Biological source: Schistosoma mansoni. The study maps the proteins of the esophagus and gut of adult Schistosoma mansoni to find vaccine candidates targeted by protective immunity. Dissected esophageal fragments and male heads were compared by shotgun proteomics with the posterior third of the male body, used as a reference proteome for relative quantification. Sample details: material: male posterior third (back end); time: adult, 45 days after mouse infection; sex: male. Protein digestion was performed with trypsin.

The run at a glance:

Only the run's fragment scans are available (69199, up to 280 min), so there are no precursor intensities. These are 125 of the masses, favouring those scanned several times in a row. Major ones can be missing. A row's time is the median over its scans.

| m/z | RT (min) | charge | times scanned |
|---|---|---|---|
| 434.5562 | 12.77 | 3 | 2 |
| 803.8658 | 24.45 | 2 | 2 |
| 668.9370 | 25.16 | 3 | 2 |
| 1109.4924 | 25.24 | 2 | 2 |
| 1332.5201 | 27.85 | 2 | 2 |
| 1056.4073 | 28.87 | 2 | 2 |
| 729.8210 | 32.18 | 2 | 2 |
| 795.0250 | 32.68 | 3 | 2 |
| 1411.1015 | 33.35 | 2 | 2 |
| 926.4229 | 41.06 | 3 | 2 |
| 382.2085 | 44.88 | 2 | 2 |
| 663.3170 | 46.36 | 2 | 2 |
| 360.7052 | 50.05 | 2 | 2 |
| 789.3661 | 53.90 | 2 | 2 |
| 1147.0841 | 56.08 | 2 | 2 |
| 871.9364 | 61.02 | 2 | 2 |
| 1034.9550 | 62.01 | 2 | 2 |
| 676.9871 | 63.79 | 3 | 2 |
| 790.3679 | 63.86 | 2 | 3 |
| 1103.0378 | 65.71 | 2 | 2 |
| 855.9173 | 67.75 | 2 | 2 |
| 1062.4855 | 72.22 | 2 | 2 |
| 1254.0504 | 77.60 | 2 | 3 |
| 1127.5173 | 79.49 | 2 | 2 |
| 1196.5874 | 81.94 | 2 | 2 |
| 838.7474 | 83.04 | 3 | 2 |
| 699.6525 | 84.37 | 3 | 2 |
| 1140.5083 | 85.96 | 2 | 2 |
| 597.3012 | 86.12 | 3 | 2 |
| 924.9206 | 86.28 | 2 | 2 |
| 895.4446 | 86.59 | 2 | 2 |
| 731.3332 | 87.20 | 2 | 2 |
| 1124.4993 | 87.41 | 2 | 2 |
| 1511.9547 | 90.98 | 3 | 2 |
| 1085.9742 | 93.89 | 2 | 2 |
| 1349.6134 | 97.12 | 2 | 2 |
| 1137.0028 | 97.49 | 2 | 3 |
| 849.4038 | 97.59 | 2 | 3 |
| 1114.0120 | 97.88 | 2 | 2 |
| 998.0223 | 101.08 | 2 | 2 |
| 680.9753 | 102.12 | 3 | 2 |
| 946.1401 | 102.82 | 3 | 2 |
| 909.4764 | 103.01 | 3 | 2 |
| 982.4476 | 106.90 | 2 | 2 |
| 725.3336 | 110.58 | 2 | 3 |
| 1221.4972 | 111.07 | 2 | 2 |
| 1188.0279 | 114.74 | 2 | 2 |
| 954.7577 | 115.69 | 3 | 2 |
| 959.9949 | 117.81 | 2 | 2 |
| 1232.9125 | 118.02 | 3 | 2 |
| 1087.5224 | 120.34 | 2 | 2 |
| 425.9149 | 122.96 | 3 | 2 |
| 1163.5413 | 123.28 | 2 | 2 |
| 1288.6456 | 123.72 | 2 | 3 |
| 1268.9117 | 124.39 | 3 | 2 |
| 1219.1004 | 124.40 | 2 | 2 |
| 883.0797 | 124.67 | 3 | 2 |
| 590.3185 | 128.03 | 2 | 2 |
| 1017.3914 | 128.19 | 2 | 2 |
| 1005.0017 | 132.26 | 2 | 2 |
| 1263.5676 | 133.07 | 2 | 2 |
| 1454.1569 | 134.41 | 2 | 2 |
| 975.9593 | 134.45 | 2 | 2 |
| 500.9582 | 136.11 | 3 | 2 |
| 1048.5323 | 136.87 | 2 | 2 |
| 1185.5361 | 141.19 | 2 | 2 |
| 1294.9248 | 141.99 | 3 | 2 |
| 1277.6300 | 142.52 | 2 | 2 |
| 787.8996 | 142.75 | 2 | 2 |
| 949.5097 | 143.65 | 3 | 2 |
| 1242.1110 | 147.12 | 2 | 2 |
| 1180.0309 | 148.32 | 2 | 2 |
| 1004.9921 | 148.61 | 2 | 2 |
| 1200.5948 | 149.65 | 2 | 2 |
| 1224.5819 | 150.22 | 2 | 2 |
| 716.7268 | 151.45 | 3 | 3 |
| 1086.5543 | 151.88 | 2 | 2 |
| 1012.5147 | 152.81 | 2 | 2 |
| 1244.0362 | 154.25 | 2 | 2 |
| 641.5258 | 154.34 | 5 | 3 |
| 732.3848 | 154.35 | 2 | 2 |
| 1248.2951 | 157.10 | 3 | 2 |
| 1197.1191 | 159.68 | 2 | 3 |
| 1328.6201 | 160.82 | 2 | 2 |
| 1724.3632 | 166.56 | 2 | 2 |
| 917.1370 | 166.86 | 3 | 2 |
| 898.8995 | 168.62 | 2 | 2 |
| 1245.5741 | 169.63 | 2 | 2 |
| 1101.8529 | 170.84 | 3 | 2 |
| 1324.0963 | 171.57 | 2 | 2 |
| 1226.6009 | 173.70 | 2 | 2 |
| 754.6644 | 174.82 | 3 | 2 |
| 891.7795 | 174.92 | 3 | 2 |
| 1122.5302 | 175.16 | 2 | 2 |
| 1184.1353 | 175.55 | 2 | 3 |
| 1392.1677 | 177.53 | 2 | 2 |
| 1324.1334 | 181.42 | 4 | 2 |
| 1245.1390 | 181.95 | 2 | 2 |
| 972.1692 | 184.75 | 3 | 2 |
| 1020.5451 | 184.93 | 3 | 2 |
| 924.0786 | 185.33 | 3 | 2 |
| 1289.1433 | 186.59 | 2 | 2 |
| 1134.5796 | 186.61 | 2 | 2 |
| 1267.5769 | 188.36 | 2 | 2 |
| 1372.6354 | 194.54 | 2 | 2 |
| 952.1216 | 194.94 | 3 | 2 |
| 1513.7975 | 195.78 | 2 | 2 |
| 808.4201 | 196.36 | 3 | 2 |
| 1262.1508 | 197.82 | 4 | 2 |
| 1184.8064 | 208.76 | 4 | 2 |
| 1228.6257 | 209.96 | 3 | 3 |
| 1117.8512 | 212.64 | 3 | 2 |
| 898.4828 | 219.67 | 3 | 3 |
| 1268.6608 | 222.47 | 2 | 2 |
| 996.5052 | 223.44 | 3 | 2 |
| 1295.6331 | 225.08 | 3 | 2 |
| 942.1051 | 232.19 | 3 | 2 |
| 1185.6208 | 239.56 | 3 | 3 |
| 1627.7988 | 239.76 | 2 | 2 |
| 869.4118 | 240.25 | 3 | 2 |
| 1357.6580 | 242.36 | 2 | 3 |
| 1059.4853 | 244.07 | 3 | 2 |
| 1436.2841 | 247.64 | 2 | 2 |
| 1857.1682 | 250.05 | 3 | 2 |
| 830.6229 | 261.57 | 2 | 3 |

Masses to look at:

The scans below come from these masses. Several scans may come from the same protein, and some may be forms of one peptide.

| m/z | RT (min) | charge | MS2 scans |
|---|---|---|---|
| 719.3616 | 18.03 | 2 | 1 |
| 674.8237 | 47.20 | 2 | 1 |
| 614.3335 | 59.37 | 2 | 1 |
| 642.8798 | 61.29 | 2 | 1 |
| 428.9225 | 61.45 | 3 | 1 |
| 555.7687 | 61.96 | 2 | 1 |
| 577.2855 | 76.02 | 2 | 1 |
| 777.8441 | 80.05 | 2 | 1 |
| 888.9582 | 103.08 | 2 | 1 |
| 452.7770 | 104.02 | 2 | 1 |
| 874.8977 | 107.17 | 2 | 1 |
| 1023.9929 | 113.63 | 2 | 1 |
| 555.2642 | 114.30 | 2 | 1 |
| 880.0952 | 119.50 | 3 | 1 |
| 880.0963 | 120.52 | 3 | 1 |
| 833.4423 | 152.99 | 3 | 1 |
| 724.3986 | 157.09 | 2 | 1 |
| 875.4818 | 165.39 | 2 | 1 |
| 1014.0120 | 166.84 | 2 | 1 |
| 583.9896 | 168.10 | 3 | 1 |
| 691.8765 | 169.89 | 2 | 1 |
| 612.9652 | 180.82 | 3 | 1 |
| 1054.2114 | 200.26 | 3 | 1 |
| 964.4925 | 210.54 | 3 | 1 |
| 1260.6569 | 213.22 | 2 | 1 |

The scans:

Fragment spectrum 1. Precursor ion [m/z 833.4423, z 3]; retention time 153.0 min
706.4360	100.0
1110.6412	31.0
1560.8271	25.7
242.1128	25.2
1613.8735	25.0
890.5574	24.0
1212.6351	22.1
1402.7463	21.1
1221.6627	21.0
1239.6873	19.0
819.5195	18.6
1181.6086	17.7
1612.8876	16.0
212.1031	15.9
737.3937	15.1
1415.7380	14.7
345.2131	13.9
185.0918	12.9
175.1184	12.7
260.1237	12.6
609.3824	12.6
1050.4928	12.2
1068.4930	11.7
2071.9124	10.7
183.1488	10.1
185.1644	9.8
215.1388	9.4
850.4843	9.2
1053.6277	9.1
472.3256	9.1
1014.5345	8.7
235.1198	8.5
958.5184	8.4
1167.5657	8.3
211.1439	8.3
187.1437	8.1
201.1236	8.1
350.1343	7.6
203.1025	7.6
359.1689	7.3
Peaks accounted for:
- y16, 1613.8735
- y12, 1221.6627
- y7, 737.3937
- y14, 1415.7380
- y1, 175.1184
- a2, 183.1488
- y8, 850.4843
- b2, 211.1439
Best candidate: IPNFPQTSVVGHSGNLIFGTLSGR (highly likely)
Source protein: Purine nucleoside phosphorylase (A0A5K4F407)

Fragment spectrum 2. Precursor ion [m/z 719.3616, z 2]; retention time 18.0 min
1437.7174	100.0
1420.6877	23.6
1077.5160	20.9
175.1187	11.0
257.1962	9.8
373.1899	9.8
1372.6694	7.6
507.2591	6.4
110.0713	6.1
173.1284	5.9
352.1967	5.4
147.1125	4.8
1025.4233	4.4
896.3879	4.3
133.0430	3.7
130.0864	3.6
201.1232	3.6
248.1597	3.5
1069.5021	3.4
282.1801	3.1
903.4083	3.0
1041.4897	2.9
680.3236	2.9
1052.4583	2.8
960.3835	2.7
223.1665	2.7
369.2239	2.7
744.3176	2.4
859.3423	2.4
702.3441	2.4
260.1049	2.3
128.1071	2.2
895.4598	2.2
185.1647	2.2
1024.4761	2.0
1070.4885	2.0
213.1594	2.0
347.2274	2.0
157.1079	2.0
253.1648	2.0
Peaks accounted for:
- p, 1437.7174
- y1, 175.1187
- y3-NH3, 352.1967
- b9, 1069.5021
- b9-NH3, 1052.4583
- y3, 369.2239
- y8, 895.4598
- y1-H2O, 157.1079
Best candidate: REQEANLNNPPR (highly likely)
Source protein: Ras-related protein Rab-13 (G4LXZ3)

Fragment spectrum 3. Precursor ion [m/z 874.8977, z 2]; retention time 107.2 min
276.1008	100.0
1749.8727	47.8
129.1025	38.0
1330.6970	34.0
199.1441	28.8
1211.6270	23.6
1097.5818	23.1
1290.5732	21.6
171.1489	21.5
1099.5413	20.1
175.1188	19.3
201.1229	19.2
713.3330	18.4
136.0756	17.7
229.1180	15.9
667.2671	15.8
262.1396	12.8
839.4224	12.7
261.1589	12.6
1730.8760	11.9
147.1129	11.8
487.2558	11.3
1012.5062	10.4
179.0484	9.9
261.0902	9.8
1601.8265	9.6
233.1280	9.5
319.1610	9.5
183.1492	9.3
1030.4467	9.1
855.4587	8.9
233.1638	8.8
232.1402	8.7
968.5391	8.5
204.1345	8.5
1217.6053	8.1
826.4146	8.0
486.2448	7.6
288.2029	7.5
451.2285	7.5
Peaks accounted for:
- y1-H2O, 129.1025
- b2, 199.1441
- y11, 1290.5732
- a2, 171.1489
- Imm-Y, 136.0756
- y6, 667.2671
- y1, 147.1129
- y3, 319.1610
- y9, 1030.4467
- y2, 204.1345
Best candidate: VVMEPYSYIC[+57.0215]STN[+0.9840]GK (almost certain)
Source protein: Putative geranylgeranyl pyrophosphate synthase (G4VP93)

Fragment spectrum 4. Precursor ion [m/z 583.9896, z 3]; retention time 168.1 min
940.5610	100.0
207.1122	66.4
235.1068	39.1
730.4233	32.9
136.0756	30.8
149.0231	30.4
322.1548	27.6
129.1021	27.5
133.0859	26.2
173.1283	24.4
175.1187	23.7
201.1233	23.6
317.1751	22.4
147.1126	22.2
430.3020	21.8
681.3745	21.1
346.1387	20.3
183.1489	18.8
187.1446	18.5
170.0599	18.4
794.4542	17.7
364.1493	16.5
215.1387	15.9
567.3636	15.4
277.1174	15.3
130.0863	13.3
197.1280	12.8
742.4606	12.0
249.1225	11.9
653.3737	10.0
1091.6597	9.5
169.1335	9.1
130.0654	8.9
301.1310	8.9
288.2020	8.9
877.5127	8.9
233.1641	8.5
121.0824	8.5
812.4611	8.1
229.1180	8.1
Peaks accounted for:
- y8, 940.5610
- y6, 730.4233
- Imm-Y, 136.0756
- y1-H2O, 129.1021
- a2, 173.1283
- b2, 201.1233
- y1, 147.1126
- y4, 430.3020
- internal-PIYHGL, 681.3745
- internal-SFE-H2O, 346.1387
- y3^2, 187.1446
- internal-SFE, 364.1493
- y5, 567.3636
- y1-NH3, 130.0863
Best candidate: ISFESFVPIYHGLLK (almost certain)
Source protein: Essential myosin light chain (Q26572)

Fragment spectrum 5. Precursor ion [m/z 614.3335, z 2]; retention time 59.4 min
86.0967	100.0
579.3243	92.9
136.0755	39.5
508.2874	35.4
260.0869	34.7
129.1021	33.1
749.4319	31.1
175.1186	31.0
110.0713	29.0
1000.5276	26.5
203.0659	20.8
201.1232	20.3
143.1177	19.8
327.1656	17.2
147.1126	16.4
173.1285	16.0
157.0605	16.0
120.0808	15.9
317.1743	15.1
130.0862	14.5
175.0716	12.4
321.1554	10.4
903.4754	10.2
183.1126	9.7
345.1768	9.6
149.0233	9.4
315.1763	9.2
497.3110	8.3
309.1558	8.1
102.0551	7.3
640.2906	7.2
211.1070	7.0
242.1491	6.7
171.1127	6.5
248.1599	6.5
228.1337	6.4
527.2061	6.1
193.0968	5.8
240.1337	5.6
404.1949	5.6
Peaks accounted for:
- Imm-L/I, 86.0967
- y1-H2O, 129.1021
- y9, 1000.5276
- y1, 147.1126
- y1-NH3, 130.0862
- y8, 903.4754
- Imm-E, 102.0551
- internal-PGDQEL, 640.2906
- b2-NH3, 211.1070
- y2, 248.1599
- b2, 228.1337
- internal-PGDQE, 527.2061
Best candidate: LNPGDQELLTK (highly likely)
Source protein: Putative syntaxin (G4VJV9)

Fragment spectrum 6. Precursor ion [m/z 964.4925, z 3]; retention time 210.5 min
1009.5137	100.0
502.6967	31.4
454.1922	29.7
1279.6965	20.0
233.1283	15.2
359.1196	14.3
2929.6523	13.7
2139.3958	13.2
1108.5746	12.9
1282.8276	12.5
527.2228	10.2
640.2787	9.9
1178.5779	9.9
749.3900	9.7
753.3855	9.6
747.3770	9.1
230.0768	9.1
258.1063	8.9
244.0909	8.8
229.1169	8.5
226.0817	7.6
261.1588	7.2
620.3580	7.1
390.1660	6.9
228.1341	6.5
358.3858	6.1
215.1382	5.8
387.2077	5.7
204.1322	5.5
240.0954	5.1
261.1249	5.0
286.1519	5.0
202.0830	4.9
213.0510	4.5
Peaks accounted for:
- y8, 1009.5137
- internal-PY-CO, 233.1283
- b3, 359.1196
- y9, 1108.5746
- y6, 749.3900
- y13^2, 747.3770
- b2, 230.0768
- internal-NE, 244.0909
- internal-EV, 229.1169
- internal-NE-H2O, 226.0817
- y5, 620.3580
- internal-PYE, 390.1660
- internal-VQ, 228.1341
- internal-PY, 261.1249
- y2-NH3, 286.1519
- a2, 202.0830
- b2-NH3, 213.0510
Best candidate: DNEVDVLLSGLENSQGLVPYEAFVQR (highly likely)
Source protein: Essential myosin light chain (Q26572)

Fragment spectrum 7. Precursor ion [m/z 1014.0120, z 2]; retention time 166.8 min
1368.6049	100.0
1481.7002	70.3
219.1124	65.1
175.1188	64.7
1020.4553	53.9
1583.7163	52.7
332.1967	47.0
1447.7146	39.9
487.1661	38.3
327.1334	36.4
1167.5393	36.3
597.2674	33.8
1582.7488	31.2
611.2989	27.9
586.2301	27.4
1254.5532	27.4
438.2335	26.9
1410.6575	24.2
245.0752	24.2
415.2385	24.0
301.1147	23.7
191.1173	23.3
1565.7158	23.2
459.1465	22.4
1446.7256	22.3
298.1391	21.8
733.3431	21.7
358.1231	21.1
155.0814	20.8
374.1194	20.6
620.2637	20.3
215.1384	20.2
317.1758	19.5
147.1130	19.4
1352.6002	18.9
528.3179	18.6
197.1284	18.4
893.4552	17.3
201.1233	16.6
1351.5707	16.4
Peaks accounted for:
- y12, 1368.6049
- y13, 1481.7002
- b2, 219.1124
- y1, 175.1188
- y9, 1020.4553
- b3, 332.1967
- y10, 1167.5393
- y14, 1582.7488
- y11, 1254.5532
- internal-ED, 245.0752
- a2, 191.1173
- y14-NH3, 1565.7158
- y6, 733.3431
- y5, 620.2637
- internal-IT, 215.1384
- b5-H2O, 528.3179
- internal-IT-H2O, 197.1284
- internal-LS, 201.1233
- y12-NH3, 1351.5707
Best candidate: AFIITINSFGTELSNEDR (almost certain)
Source protein: V-type proton ATPase subunit (A0A3Q0KI67)

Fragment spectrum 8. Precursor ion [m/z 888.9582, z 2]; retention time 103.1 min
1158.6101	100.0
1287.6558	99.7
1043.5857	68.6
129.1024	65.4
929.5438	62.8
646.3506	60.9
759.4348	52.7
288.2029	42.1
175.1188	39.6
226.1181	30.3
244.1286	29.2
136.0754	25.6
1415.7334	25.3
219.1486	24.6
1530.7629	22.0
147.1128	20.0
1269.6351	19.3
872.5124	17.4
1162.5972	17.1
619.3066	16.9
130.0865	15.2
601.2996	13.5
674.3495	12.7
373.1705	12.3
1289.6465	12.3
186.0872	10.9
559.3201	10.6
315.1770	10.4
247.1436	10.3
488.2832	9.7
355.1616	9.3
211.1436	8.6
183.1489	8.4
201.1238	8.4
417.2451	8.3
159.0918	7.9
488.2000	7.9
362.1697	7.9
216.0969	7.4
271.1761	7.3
Peaks accounted for:
- y11, 1158.6101
- y12, 1287.6558
- y10, 1043.5857
- y9, 929.5438
- y6, 646.3506
- y7, 759.4348
- y2, 288.2029
- y1, 175.1188
- internal-DK, 244.1286
- y13, 1415.7334
- a2, 219.1486
- y14, 1530.7629
- y12-H2O, 1269.6351
- y8, 872.5124
- b5, 619.3066
- b5-H2O, 601.2996
- internal-DKE, 373.1705
- b12, 1289.6465
- y5, 559.3201
- b2, 247.1436
- y4, 488.2832
- internal-DKE-H2O, 355.1616
- internal-IS, 201.1238
- y3, 417.2451
- internal-DKED, 488.2000
- b3, 362.1697
- y2-NH3, 271.1761
Best candidate: VFDKEDNGLISAAELR (almost certain)
Source protein: Essential myosin light chain (Q26572)

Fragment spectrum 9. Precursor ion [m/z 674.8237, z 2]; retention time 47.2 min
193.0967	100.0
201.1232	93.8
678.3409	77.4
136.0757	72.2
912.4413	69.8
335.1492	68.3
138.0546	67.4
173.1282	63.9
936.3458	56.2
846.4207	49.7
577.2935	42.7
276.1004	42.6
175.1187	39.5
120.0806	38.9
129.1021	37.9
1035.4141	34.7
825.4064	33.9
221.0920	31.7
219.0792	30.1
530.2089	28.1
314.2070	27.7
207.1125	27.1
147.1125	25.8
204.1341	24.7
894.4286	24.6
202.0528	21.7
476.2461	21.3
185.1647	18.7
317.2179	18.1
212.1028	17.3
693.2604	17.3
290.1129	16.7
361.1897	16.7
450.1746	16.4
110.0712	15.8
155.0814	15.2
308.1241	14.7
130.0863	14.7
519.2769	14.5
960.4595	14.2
Peaks accounted for:
- y8, 846.4207
- b3, 276.1004
- y1-H2O, 129.1021
- b2, 219.0792
- y1, 147.1125
- y2, 204.1341
- y3, 317.2179
- b3-CH4SO, 212.1028
- b2-CH4SO, 155.0814
- y1-NH3, 130.0863
- y5, 519.2769
- y9, 960.4595
Best candidate: AM[+15.9949]GLNPTESDIGK (almost certain)
Source protein: Essential myosin light chain (Q26572)

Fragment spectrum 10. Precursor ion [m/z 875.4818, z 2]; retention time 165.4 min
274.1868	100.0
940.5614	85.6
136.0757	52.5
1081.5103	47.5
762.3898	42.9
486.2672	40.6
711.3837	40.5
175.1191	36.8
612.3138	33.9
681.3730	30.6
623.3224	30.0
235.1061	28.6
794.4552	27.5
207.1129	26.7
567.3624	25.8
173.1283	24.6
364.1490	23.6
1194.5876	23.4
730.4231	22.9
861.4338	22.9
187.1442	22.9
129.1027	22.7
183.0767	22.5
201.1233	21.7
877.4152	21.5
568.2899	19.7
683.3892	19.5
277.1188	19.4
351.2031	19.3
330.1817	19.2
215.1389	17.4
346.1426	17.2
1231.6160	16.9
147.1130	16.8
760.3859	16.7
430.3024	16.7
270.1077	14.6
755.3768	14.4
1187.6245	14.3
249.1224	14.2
Same neutral mass as scan 4, in a different charge state, but 3 min earlier. The peaks in common include scan 4's b2, y1, y4, y5, y6 and y8.
Peaks accounted for:
- y8, 940.5614
- Imm-Y, 136.0757
- internal-PIYHGL, 681.3730
- y5, 567.3624
- a2, 173.1283
- internal-SFE, 364.1490
- y6, 730.4231
- y1-H2O, 129.1027
- b2, 201.1233
- internal-PIYHG, 568.2899
- b3-H2O, 330.1817
- internal-SFE-H2O, 346.1426
- y1, 147.1130
- y4, 430.3024
Best candidate: ISFESFVPIYHGLLK (highly likely)
Source protein: Essential myosin light chain (Q26572)

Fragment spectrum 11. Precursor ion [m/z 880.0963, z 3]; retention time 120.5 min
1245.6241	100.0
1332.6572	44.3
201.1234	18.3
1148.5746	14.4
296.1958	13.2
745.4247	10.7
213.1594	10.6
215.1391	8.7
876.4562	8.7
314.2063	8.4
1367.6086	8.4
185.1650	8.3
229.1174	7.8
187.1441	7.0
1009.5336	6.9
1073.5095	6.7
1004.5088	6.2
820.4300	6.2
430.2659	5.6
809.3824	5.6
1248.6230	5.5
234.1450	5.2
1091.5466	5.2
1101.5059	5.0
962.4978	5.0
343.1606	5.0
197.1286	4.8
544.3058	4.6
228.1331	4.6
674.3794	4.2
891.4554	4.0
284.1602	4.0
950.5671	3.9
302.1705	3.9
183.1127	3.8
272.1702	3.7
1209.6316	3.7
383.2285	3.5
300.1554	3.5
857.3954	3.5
Peaks accounted for:
- a2, 201.1234
- y21^2, 1148.5746
- b2, 229.1174
- y10, 1009.5336
- y4, 430.2659
- y2, 234.1450
- b3, 343.1606
- y5, 544.3058
Best candidate: DLNYDSLDHNEISIASGHINPVSK (highly likely)
Source protein: Putative geranylgeranyl pyrophosphate synthase (G4VP93)

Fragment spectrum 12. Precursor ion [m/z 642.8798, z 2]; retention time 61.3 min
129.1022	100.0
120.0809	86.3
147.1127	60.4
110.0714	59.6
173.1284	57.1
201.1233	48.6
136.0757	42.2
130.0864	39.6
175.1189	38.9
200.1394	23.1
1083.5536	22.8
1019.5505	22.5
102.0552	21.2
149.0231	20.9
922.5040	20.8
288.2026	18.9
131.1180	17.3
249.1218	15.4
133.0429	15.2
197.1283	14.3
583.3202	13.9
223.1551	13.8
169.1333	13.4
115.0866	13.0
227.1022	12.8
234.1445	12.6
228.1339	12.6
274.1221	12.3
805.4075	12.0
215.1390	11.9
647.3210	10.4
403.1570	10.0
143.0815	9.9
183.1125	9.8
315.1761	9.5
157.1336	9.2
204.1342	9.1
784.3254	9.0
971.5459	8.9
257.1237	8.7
Peaks accounted for:
- y1-H2O, 129.1022
- y1, 147.1127
- a2, 173.1284
- b2, 201.1233
- y1-NH3, 130.0864
- Imm-E, 102.0552
- b2-H2O, 183.1125
- y8, 971.5459
Best candidate: LSLLERPETVK (highly likely)
Source protein: Putative geranylgeranyl pyrophosphate synthase (G4VP93)

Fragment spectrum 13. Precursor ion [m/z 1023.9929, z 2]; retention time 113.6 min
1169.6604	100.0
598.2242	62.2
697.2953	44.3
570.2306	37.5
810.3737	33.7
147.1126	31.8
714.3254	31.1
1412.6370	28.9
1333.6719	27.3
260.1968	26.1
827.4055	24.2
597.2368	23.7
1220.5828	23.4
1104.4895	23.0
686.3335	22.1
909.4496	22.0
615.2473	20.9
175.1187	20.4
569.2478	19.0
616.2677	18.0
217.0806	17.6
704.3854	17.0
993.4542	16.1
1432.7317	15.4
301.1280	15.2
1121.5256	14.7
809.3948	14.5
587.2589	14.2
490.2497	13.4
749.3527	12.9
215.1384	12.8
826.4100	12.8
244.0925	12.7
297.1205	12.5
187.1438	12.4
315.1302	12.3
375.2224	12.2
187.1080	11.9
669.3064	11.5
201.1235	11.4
Peaks accounted for:
- b5-NH3, 598.2242
- b6-NH3, 697.2953
- b7-NH3, 810.3737
- y1, 147.1126
- b6, 714.3254
- y11, 1333.6719
- y2, 260.1968
- b7, 827.4055
- b5-H2O, 597.2368
- y10, 1220.5828
- y9-NH3, 1104.4895
- b8-NH3, 909.4496
- b5, 615.2473
- y6, 704.3854
- y8, 993.4542
- y12, 1432.7317
- internal-YH, 301.1280
- y9, 1121.5256
- b7-H2O, 809.3948
- a5, 587.2589
- y4, 490.2497
- internal-TL, 215.1384
- b3-H2O, 297.1205
- internal-TL-CO, 187.1438
- b3, 315.1302
- y3, 375.2224
Best candidate: QADYHVLVQC[+57.0215]ETLDDLK (almost certain)
Source protein: V-type proton ATPase subunit (A0A3Q0KI67)

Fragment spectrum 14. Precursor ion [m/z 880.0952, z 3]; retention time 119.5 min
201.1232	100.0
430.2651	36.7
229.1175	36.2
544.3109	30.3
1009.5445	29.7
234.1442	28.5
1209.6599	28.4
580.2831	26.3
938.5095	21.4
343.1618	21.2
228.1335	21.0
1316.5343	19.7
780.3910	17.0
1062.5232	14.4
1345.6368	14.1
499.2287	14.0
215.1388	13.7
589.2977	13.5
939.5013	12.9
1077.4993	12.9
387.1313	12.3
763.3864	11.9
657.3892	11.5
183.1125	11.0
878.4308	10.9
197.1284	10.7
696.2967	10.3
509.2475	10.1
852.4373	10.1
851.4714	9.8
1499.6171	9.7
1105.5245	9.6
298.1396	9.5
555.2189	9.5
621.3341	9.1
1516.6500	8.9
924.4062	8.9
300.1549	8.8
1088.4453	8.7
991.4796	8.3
Same precursor as scan 11. Recurring here: scan 11's b2, b3, y2, y4, y5 and y10.
Peaks accounted for:
- a2, 201.1232
- y4, 430.2651
- b2, 229.1175
- y5, 544.3109
- y10, 1009.5445
- y2, 234.1442
- y12, 1209.6599
- y9, 938.5095
- b3, 343.1618
- internal-LN, 228.1335
- b11, 1316.5343
- y6, 657.3892
- internal-PV, 197.1284
- y8, 851.4714
- b13-NH3, 1499.6171
- b13, 1516.6500
Best candidate: DLNYDSLDHNEISIASGHINPVSK (almost certain)
Source protein: Putative geranylgeranyl pyrophosphate synthase (G4VP93)

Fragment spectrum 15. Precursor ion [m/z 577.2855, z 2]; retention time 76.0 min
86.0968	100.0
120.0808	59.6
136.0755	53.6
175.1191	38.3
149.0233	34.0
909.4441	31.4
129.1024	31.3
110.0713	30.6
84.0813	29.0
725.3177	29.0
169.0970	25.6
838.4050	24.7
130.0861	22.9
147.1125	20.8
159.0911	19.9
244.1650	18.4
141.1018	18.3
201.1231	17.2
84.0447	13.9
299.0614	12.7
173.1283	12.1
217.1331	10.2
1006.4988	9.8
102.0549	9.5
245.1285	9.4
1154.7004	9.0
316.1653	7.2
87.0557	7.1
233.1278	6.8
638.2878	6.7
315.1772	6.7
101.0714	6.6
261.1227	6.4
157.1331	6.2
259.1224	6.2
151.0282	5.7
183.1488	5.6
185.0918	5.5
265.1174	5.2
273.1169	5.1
Peaks accounted for:
- Imm-L/I, 86.0968
- Imm-F, 120.0808
- Imm-Y, 136.0755
- y1, 175.1191
- y8, 909.4441
- y6, 725.3177
- internal-PA, 169.0970
- y7, 838.4050
- internal-PA-CO, 141.1018
- internal-LS, 201.1231
- internal-LS-CO, 173.1283
- a2, 217.1331
- y9, 1006.4988
- b2, 245.1285
- b3, 316.1653
- Imm-N, 87.0557
- y5, 638.2878
- y2-NH3, 273.1169
Best candidate: FPALSNAYDR (almost certain)
Source protein: Purine nucleoside phosphorylase (A0A5K4F407)

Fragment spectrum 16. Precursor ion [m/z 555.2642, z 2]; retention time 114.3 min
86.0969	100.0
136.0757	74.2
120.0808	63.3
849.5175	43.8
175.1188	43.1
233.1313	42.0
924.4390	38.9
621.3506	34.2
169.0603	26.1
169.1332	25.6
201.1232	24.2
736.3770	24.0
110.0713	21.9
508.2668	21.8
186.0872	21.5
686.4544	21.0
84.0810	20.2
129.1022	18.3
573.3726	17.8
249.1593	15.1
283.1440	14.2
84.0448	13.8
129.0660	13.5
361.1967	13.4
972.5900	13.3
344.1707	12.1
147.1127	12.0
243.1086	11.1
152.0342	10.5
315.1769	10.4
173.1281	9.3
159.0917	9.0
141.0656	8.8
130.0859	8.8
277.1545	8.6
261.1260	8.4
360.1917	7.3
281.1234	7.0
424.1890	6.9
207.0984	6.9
Peaks accounted for:
- Imm-L/I, 86.0969
- Imm-F, 120.0808
- y1, 175.1188
- y7, 924.4390
- y4, 621.3506
- b2-NH3, 169.0603
- y5, 736.3770
- y3, 508.2668
- b2, 186.0872
- Imm-Q-NH3, 84.0448
- y2, 361.1967
- y2-NH3, 344.1707
- b3, 243.1086
- Imm-W, 159.0917
Best candidate: GQGMDIFWR (almost certain)
Source protein: Putative geranylgeranyl pyrophosphate synthase (G4VP93)

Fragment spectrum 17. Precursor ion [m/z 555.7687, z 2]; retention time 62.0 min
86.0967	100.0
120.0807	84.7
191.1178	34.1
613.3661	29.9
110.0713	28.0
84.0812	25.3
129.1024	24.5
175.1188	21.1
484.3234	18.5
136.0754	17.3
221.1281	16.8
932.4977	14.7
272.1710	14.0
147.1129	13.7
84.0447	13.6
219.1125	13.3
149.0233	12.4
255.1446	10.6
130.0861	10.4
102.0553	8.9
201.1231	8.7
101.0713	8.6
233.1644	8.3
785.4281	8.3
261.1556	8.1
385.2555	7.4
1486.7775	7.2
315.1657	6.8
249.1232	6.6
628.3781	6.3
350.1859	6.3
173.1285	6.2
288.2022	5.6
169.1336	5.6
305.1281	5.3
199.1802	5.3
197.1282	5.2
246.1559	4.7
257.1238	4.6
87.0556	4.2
Peaks accounted for:
- Imm-L/I, 86.0967
- Imm-F, 120.0807
- Imm-K-NH3, 84.0812
- y1-H2O, 129.1024
- a2, 221.1281
- y1, 147.1129
- Imm-E-H2O, 84.0447
- y1-NH3, 130.0861
- Imm-E, 102.0553
- y3-H2O, 315.1657
- b2, 249.1232
Best candidate: TFAEDLTEGK (about even)
Source protein: Putative geranylgeranyl pyrophosphate synthase (G4VP93), if the peptide is right

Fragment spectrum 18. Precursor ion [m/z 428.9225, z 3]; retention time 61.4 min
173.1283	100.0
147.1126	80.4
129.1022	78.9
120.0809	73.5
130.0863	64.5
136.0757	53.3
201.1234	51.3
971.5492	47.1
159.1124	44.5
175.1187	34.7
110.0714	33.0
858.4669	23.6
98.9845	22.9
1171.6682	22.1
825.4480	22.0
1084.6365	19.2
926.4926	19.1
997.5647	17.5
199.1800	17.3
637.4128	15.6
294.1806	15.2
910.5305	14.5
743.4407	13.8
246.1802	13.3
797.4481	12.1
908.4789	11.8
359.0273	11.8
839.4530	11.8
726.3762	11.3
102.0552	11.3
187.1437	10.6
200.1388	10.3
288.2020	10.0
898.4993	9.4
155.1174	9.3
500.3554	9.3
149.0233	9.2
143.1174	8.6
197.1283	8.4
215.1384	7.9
The same neutral mass as scan 12, at another charge and at about the same time. The peaks in common include that scan's b2, y1 and y8.
Peaks accounted for:
- a2, 173.1283
- y1, 147.1126
- y1-H2O, 129.1022
- y1-NH3, 130.0863
- b2, 201.1234
- y8, 971.5492
- y7, 858.4669
- y10, 1171.6682
- y9, 1084.6365
- y2, 246.1802
- Imm-E, 102.0552
Best candidate: LSLLERPETVK (almost certain)
Source protein: Putative geranylgeranyl pyrophosphate synthase (G4VP93)

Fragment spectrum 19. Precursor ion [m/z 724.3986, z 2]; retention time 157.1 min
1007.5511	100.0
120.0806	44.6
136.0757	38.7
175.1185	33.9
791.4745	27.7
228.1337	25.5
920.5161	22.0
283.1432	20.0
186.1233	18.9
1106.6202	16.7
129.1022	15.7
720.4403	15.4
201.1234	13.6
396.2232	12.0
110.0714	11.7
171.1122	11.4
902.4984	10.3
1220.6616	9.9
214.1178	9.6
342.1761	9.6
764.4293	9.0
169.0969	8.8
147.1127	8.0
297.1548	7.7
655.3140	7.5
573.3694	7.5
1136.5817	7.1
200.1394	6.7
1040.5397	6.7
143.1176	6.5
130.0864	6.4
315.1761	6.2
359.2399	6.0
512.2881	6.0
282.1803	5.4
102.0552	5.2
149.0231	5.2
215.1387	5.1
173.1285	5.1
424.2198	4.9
Peaks accounted for:
- y9, 1007.5511
- Imm-F, 120.0806
- y1, 175.1185
- y7, 791.4745
- b3, 228.1337
- y8, 920.5161
- internal-NV-CO, 186.1233
- y10, 1106.6202
- y6, 720.4403
- internal-GI, 171.1122
- y8-H2O, 902.4984
- y11, 1220.6616
- internal-NV, 214.1178
- b4, 342.1761
- y5, 573.3694
- a3, 200.1394
- internal-GI-CO, 143.1176
- y3, 359.2399
- Imm-E, 102.0552
- internal-TI, 215.1387
- b5-NH3, 424.2198
Best candidate: GGINVSEAFTILAR (almost certain)
Source protein: Ras-related protein Rab-13 (G4LXZ3)

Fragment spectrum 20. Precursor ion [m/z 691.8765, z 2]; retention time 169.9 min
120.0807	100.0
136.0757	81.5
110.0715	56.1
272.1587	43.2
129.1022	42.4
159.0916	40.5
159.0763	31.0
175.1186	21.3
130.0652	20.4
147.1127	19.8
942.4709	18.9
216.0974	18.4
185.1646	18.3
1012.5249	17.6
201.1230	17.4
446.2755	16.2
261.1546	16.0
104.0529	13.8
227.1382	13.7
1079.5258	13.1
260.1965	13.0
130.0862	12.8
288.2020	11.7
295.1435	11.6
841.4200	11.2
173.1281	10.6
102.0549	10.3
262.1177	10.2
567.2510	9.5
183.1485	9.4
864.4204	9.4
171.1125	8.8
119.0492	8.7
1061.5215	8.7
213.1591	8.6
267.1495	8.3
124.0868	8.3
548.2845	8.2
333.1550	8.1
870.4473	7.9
Peaks accounted for:
- Imm-F, 120.0807
- Imm-Y, 136.0757
- b3, 272.1587
- y1-H2O, 129.1022
- Imm-W, 159.0916
- b2, 159.0763
- y1, 147.1127
- internal-LV-CO, 185.1646
- y8, 1012.5249
- y3, 446.2755
- y2, 260.1965
- y1-NH3, 130.0862
- internal-FN, 262.1177
- internal-VA, 171.1125
- internal-LV, 213.1591
- internal-AFN, 333.1550
- y6, 870.4473
Best candidate: SALVAAFNYWLK (almost certain)
Source protein: Putative geranylgeranyl pyrophosphate synthase (G4VP93)

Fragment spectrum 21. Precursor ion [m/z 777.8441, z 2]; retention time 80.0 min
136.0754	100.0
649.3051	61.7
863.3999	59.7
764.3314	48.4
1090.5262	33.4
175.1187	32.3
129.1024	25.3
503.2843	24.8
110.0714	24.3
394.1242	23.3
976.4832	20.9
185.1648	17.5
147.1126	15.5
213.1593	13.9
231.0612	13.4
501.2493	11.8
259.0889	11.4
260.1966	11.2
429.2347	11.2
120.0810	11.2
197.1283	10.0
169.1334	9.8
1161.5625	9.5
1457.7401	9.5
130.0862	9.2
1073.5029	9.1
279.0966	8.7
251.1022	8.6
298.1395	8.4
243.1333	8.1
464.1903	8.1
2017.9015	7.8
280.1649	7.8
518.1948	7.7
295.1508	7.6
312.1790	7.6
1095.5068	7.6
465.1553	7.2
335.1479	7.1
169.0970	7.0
Peaks accounted for:
- Imm-Y, 136.0754
- y5, 649.3051
- y7, 863.3999
- y6, 764.3314
- y9, 1090.5262
- y1, 175.1187
- Imm-H, 110.0714
- b3, 394.1242
- y8, 976.4832
- internal-LV-CO, 185.1648
- internal-LV, 213.1593
- b2, 231.0612
- y10, 1161.5625
- y9-NH3, 1073.5029
- internal-DY, 279.0966
- internal-SY, 251.1022
- y2-NH3, 295.1508
- y2, 312.1790
Best candidate: DDYANLVDSSYHR (almost certain)
Source protein: Putative geranylgeranyl pyrophosphate synthase (G4VP93)

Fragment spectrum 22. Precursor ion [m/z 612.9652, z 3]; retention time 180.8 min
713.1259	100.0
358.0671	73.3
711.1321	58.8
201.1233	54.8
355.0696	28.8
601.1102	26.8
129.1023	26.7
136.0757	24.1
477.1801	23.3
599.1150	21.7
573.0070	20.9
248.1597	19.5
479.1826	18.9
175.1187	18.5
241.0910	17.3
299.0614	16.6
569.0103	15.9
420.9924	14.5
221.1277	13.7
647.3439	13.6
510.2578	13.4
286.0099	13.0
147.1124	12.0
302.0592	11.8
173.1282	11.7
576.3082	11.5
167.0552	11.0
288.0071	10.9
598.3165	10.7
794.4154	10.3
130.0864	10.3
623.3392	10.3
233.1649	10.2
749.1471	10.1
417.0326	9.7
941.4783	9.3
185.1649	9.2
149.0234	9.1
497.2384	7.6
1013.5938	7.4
Peaks accounted for:
- a2, 201.1233
- y1-H2O, 129.1023
- y2, 248.1597
- y4, 510.2578
- y1, 147.1124
- y1-NH3, 130.0864
- y5, 623.3392
Best candidate: DLNDVHEMFLLFDTK (highly likely)
Source protein: Essential myosin light chain (Q26572)

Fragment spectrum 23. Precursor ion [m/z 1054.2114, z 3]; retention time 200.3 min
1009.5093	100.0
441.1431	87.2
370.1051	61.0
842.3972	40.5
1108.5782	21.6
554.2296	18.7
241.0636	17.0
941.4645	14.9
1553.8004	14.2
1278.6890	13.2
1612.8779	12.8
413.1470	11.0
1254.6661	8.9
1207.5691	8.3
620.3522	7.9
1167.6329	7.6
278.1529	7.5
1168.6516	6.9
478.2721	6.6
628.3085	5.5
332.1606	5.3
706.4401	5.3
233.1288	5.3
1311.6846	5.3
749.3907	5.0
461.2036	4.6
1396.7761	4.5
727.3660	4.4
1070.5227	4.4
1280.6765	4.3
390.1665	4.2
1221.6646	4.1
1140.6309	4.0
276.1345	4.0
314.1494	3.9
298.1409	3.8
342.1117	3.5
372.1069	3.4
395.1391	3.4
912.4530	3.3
Relative to scan 6, this peptide measures about 269.16 Da heavier. Shared peaks include scan 6's y5, y6, y8 and y9.
Peaks accounted for:
- y8, 1009.5093
- b7, 842.3972
- y9, 1108.5782
- b8, 941.4645
- b14, 1553.8004
- y11, 1278.6890
- b11, 1254.6661
- y5, 620.3522
- b10, 1167.6329
- b5, 628.3085
- b12, 1311.6846
- y6, 749.3907
- internal-PYEA, 461.2036
- b6, 727.3660
- internal-PYE, 390.1665
- y10, 1221.6646
- y7, 912.4530
Best candidate: LRDNEVDVLLSGLENSQGLVPYEAFVQR (almost certain)
Source protein: Essential myosin light chain (Q26572)

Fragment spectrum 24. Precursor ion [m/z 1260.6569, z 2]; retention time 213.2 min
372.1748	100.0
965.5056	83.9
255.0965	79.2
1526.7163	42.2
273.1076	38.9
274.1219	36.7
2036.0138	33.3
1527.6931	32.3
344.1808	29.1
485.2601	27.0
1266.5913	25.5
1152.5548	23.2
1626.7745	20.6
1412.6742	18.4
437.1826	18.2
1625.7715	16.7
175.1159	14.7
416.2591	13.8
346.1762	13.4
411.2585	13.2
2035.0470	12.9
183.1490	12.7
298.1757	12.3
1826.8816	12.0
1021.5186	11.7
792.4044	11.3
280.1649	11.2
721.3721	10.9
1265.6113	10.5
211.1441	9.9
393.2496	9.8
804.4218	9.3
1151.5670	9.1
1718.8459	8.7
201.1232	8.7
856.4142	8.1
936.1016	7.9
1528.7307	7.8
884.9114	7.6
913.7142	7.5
Peaks accounted for:
- b3, 372.1748
- y9, 965.5056
- b2-H2O, 255.0965
- y14, 1526.7163
- b2, 273.1076
- y19, 2036.0138
- a3, 344.1808
- b4, 485.2601
- y15 M+1, 1626.7745
- y13, 1412.6742
- y15, 1625.7715
- y1, 175.1159
- y4, 416.2591
- internal-LPIS, 411.2585
- internal-LP-CO, 183.1490
- internal-PIS, 298.1757
- internal-PIS-H2O, 280.1649
- y12, 1265.6113
- internal-LP, 211.1441
- y7-NH3, 804.4218
- y11, 1151.5670
- internal-IS, 201.1232
Best candidate: [+42.0106]-TEVLPISLVNFNADSGYLEGLAR (almost certain)
Source protein: V-type proton ATPase subunit (A0A3Q0KI67)
Probable co-eluting peptide: LC[+57.0215]YVALDFEQEMGTAASSSALEK, charge 2, m/z 1260.59; its peaks: b2 274.1219, b3 437.1826, y7 721.3721, y8 792.4044, y12 1152.5548

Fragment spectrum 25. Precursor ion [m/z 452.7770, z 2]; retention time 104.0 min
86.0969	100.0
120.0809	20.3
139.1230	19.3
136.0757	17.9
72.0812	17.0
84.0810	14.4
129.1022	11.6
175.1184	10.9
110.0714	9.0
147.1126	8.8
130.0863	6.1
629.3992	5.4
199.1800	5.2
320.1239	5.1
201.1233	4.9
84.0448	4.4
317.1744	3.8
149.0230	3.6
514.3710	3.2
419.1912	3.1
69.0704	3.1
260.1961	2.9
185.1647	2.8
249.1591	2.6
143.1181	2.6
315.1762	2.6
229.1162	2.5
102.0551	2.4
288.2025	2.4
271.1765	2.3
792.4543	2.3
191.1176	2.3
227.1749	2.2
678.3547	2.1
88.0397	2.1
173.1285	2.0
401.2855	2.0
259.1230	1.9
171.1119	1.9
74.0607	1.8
Peaks accounted for:
- Imm-L/I, 86.0969
- Imm-F, 120.0809
- Imm-V, 72.0812
- Imm-K-NH3, 84.0810
- y1-H2O, 129.1022
- y1, 147.1126
- y1-NH3, 130.0863
- internal-IL-CO, 199.1800
- internal-GDF, 320.1239
- internal-GDFV, 419.1912
- y2, 260.1961
- a2, 143.1181
- internal-IL, 227.1749
- Imm-D, 88.0397
- b2, 171.1119
Best candidate: LGDFVILK (highly likely)
Source protein: Purine nucleoside phosphorylase (A0A5K4F407)

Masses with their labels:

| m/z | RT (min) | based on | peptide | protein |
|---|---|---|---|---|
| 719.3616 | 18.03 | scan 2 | REQEANLNNPPR | Ras-related protein Rab-13 (G4LXZ3) |
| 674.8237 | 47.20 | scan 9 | AM[+15.9949]GLNPTESDIGK | Essential myosin light chain (Q26572) |
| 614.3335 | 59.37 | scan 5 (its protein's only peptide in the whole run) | LNPGDQELLTK | Putative syntaxin (G4VJV9) (rests on one peptide) |
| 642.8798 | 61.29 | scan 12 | LSLLERPETVK | Putative geranylgeranyl pyrophosphate synthase (G4VP93) |
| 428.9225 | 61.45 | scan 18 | LSLLERPETVK | Putative geranylgeranyl pyrophosphate synthase (G4VP93) |
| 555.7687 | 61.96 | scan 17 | TFAEDLTEGK (uncertain) | Putative geranylgeranyl pyrophosphate synthase (G4VP93), if the peptide is right |
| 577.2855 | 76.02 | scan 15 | FPALSNAYDR | Purine nucleoside phosphorylase (A0A5K4F407) |
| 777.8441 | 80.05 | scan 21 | DDYANLVDSSYHR | Putative geranylgeranyl pyrophosphate synthase (G4VP93) |
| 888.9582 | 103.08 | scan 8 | VFDKEDNGLISAAELR | Essential myosin light chain (Q26572) |
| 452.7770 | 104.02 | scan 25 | LGDFVILK | Purine nucleoside phosphorylase (A0A5K4F407) |
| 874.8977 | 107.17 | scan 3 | VVMEPYSYIC[+57.0215]STN[+0.9840]GK | Putative geranylgeranyl pyrophosphate synthase (G4VP93) |
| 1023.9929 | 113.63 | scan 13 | QADYHVLVQC[+57.0215]ETLDDLK | V-type proton ATPase subunit (A0A3Q0KI67) |
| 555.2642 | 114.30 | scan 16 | GQGMDIFWR | Putative geranylgeranyl pyrophosphate synthase (G4VP93) |
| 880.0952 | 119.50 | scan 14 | DLNYDSLDHNEISIASGHINPVSK | Putative geranylgeranyl pyrophosphate synthase (G4VP93) |
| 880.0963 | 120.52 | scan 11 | DLNYDSLDHNEISIASGHINPVSK | Putative geranylgeranyl pyrophosphate synthase (G4VP93) |
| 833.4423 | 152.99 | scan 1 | IPNFPQTSVVGHSGNLIFGTLSGR | Purine nucleoside phosphorylase (A0A5K4F407) |
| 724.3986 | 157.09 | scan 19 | GGINVSEAFTILAR | Ras-related protein Rab-13 (G4LXZ3) |
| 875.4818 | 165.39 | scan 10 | ISFESFVPIYHGLLK | Essential myosin light chain (Q26572) |
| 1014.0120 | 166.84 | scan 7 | AFIITINSFGTELSNEDR | V-type proton ATPase subunit (A0A3Q0KI67) |
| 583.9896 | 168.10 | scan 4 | ISFESFVPIYHGLLK | Essential myosin light chain (Q26572) |
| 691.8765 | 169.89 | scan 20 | SALVAAFNYWLK | Putative geranylgeranyl pyrophosphate synthase (G4VP93) |
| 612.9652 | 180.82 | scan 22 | DLNDVHEMFLLFDTK | Essential myosin light chain (Q26572) |
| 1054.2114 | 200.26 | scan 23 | LRDNEVDVLLSGLENSQGLVPYEAFVQR | Essential myosin light chain (Q26572) |
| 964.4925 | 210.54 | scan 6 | DNEVDVLLSGLENSQGLVPYEAFVQR | Essential myosin light chain (Q26572) |
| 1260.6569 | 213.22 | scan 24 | [+42.0106]-TEVLPISLVNFNADSGYLEGLAR | V-type proton ATPase subunit (A0A3Q0KI67) |

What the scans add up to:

- Scans 1, 15 and 25: 3 peptides of Purine nucleoside phosphorylase (A0A5K4F407). These scans cover residues 55-78, 128-135 and 161-170 of its 287 residues.
- Scans 2 and 19: 2 peptides of Ras-related protein Rab-13 (G4LXZ3). These scans cover residues 160-173 and 179-190 of its 211 residues.
- Scans 3, 11, 12, 14, 16, 18, 20 and 21: 6 peptides of Putative geranylgeranyl pyrophosphate synthase (G4VP93). These scans cover residues 17-31, 35-46, 109-119, 131-139, 194-206 and 315-338 of its 338 residues. Scan 17 may belong here too.
- Scans 4, 6, 8, 9, 10, 22 and 23: 6 peptides of Essential myosin light chain (Q26572). These scans cover residues 8-22, 38-50, 61-75, 91-106 and 116-143 of its 146 residues.
- Scans 7, 13 and 24: 3 peptides of V-type proton ATPase subunit (A0A3Q0KI67). These scans cover residues 2-24, 33-49 and 223-240 of its 354 residues.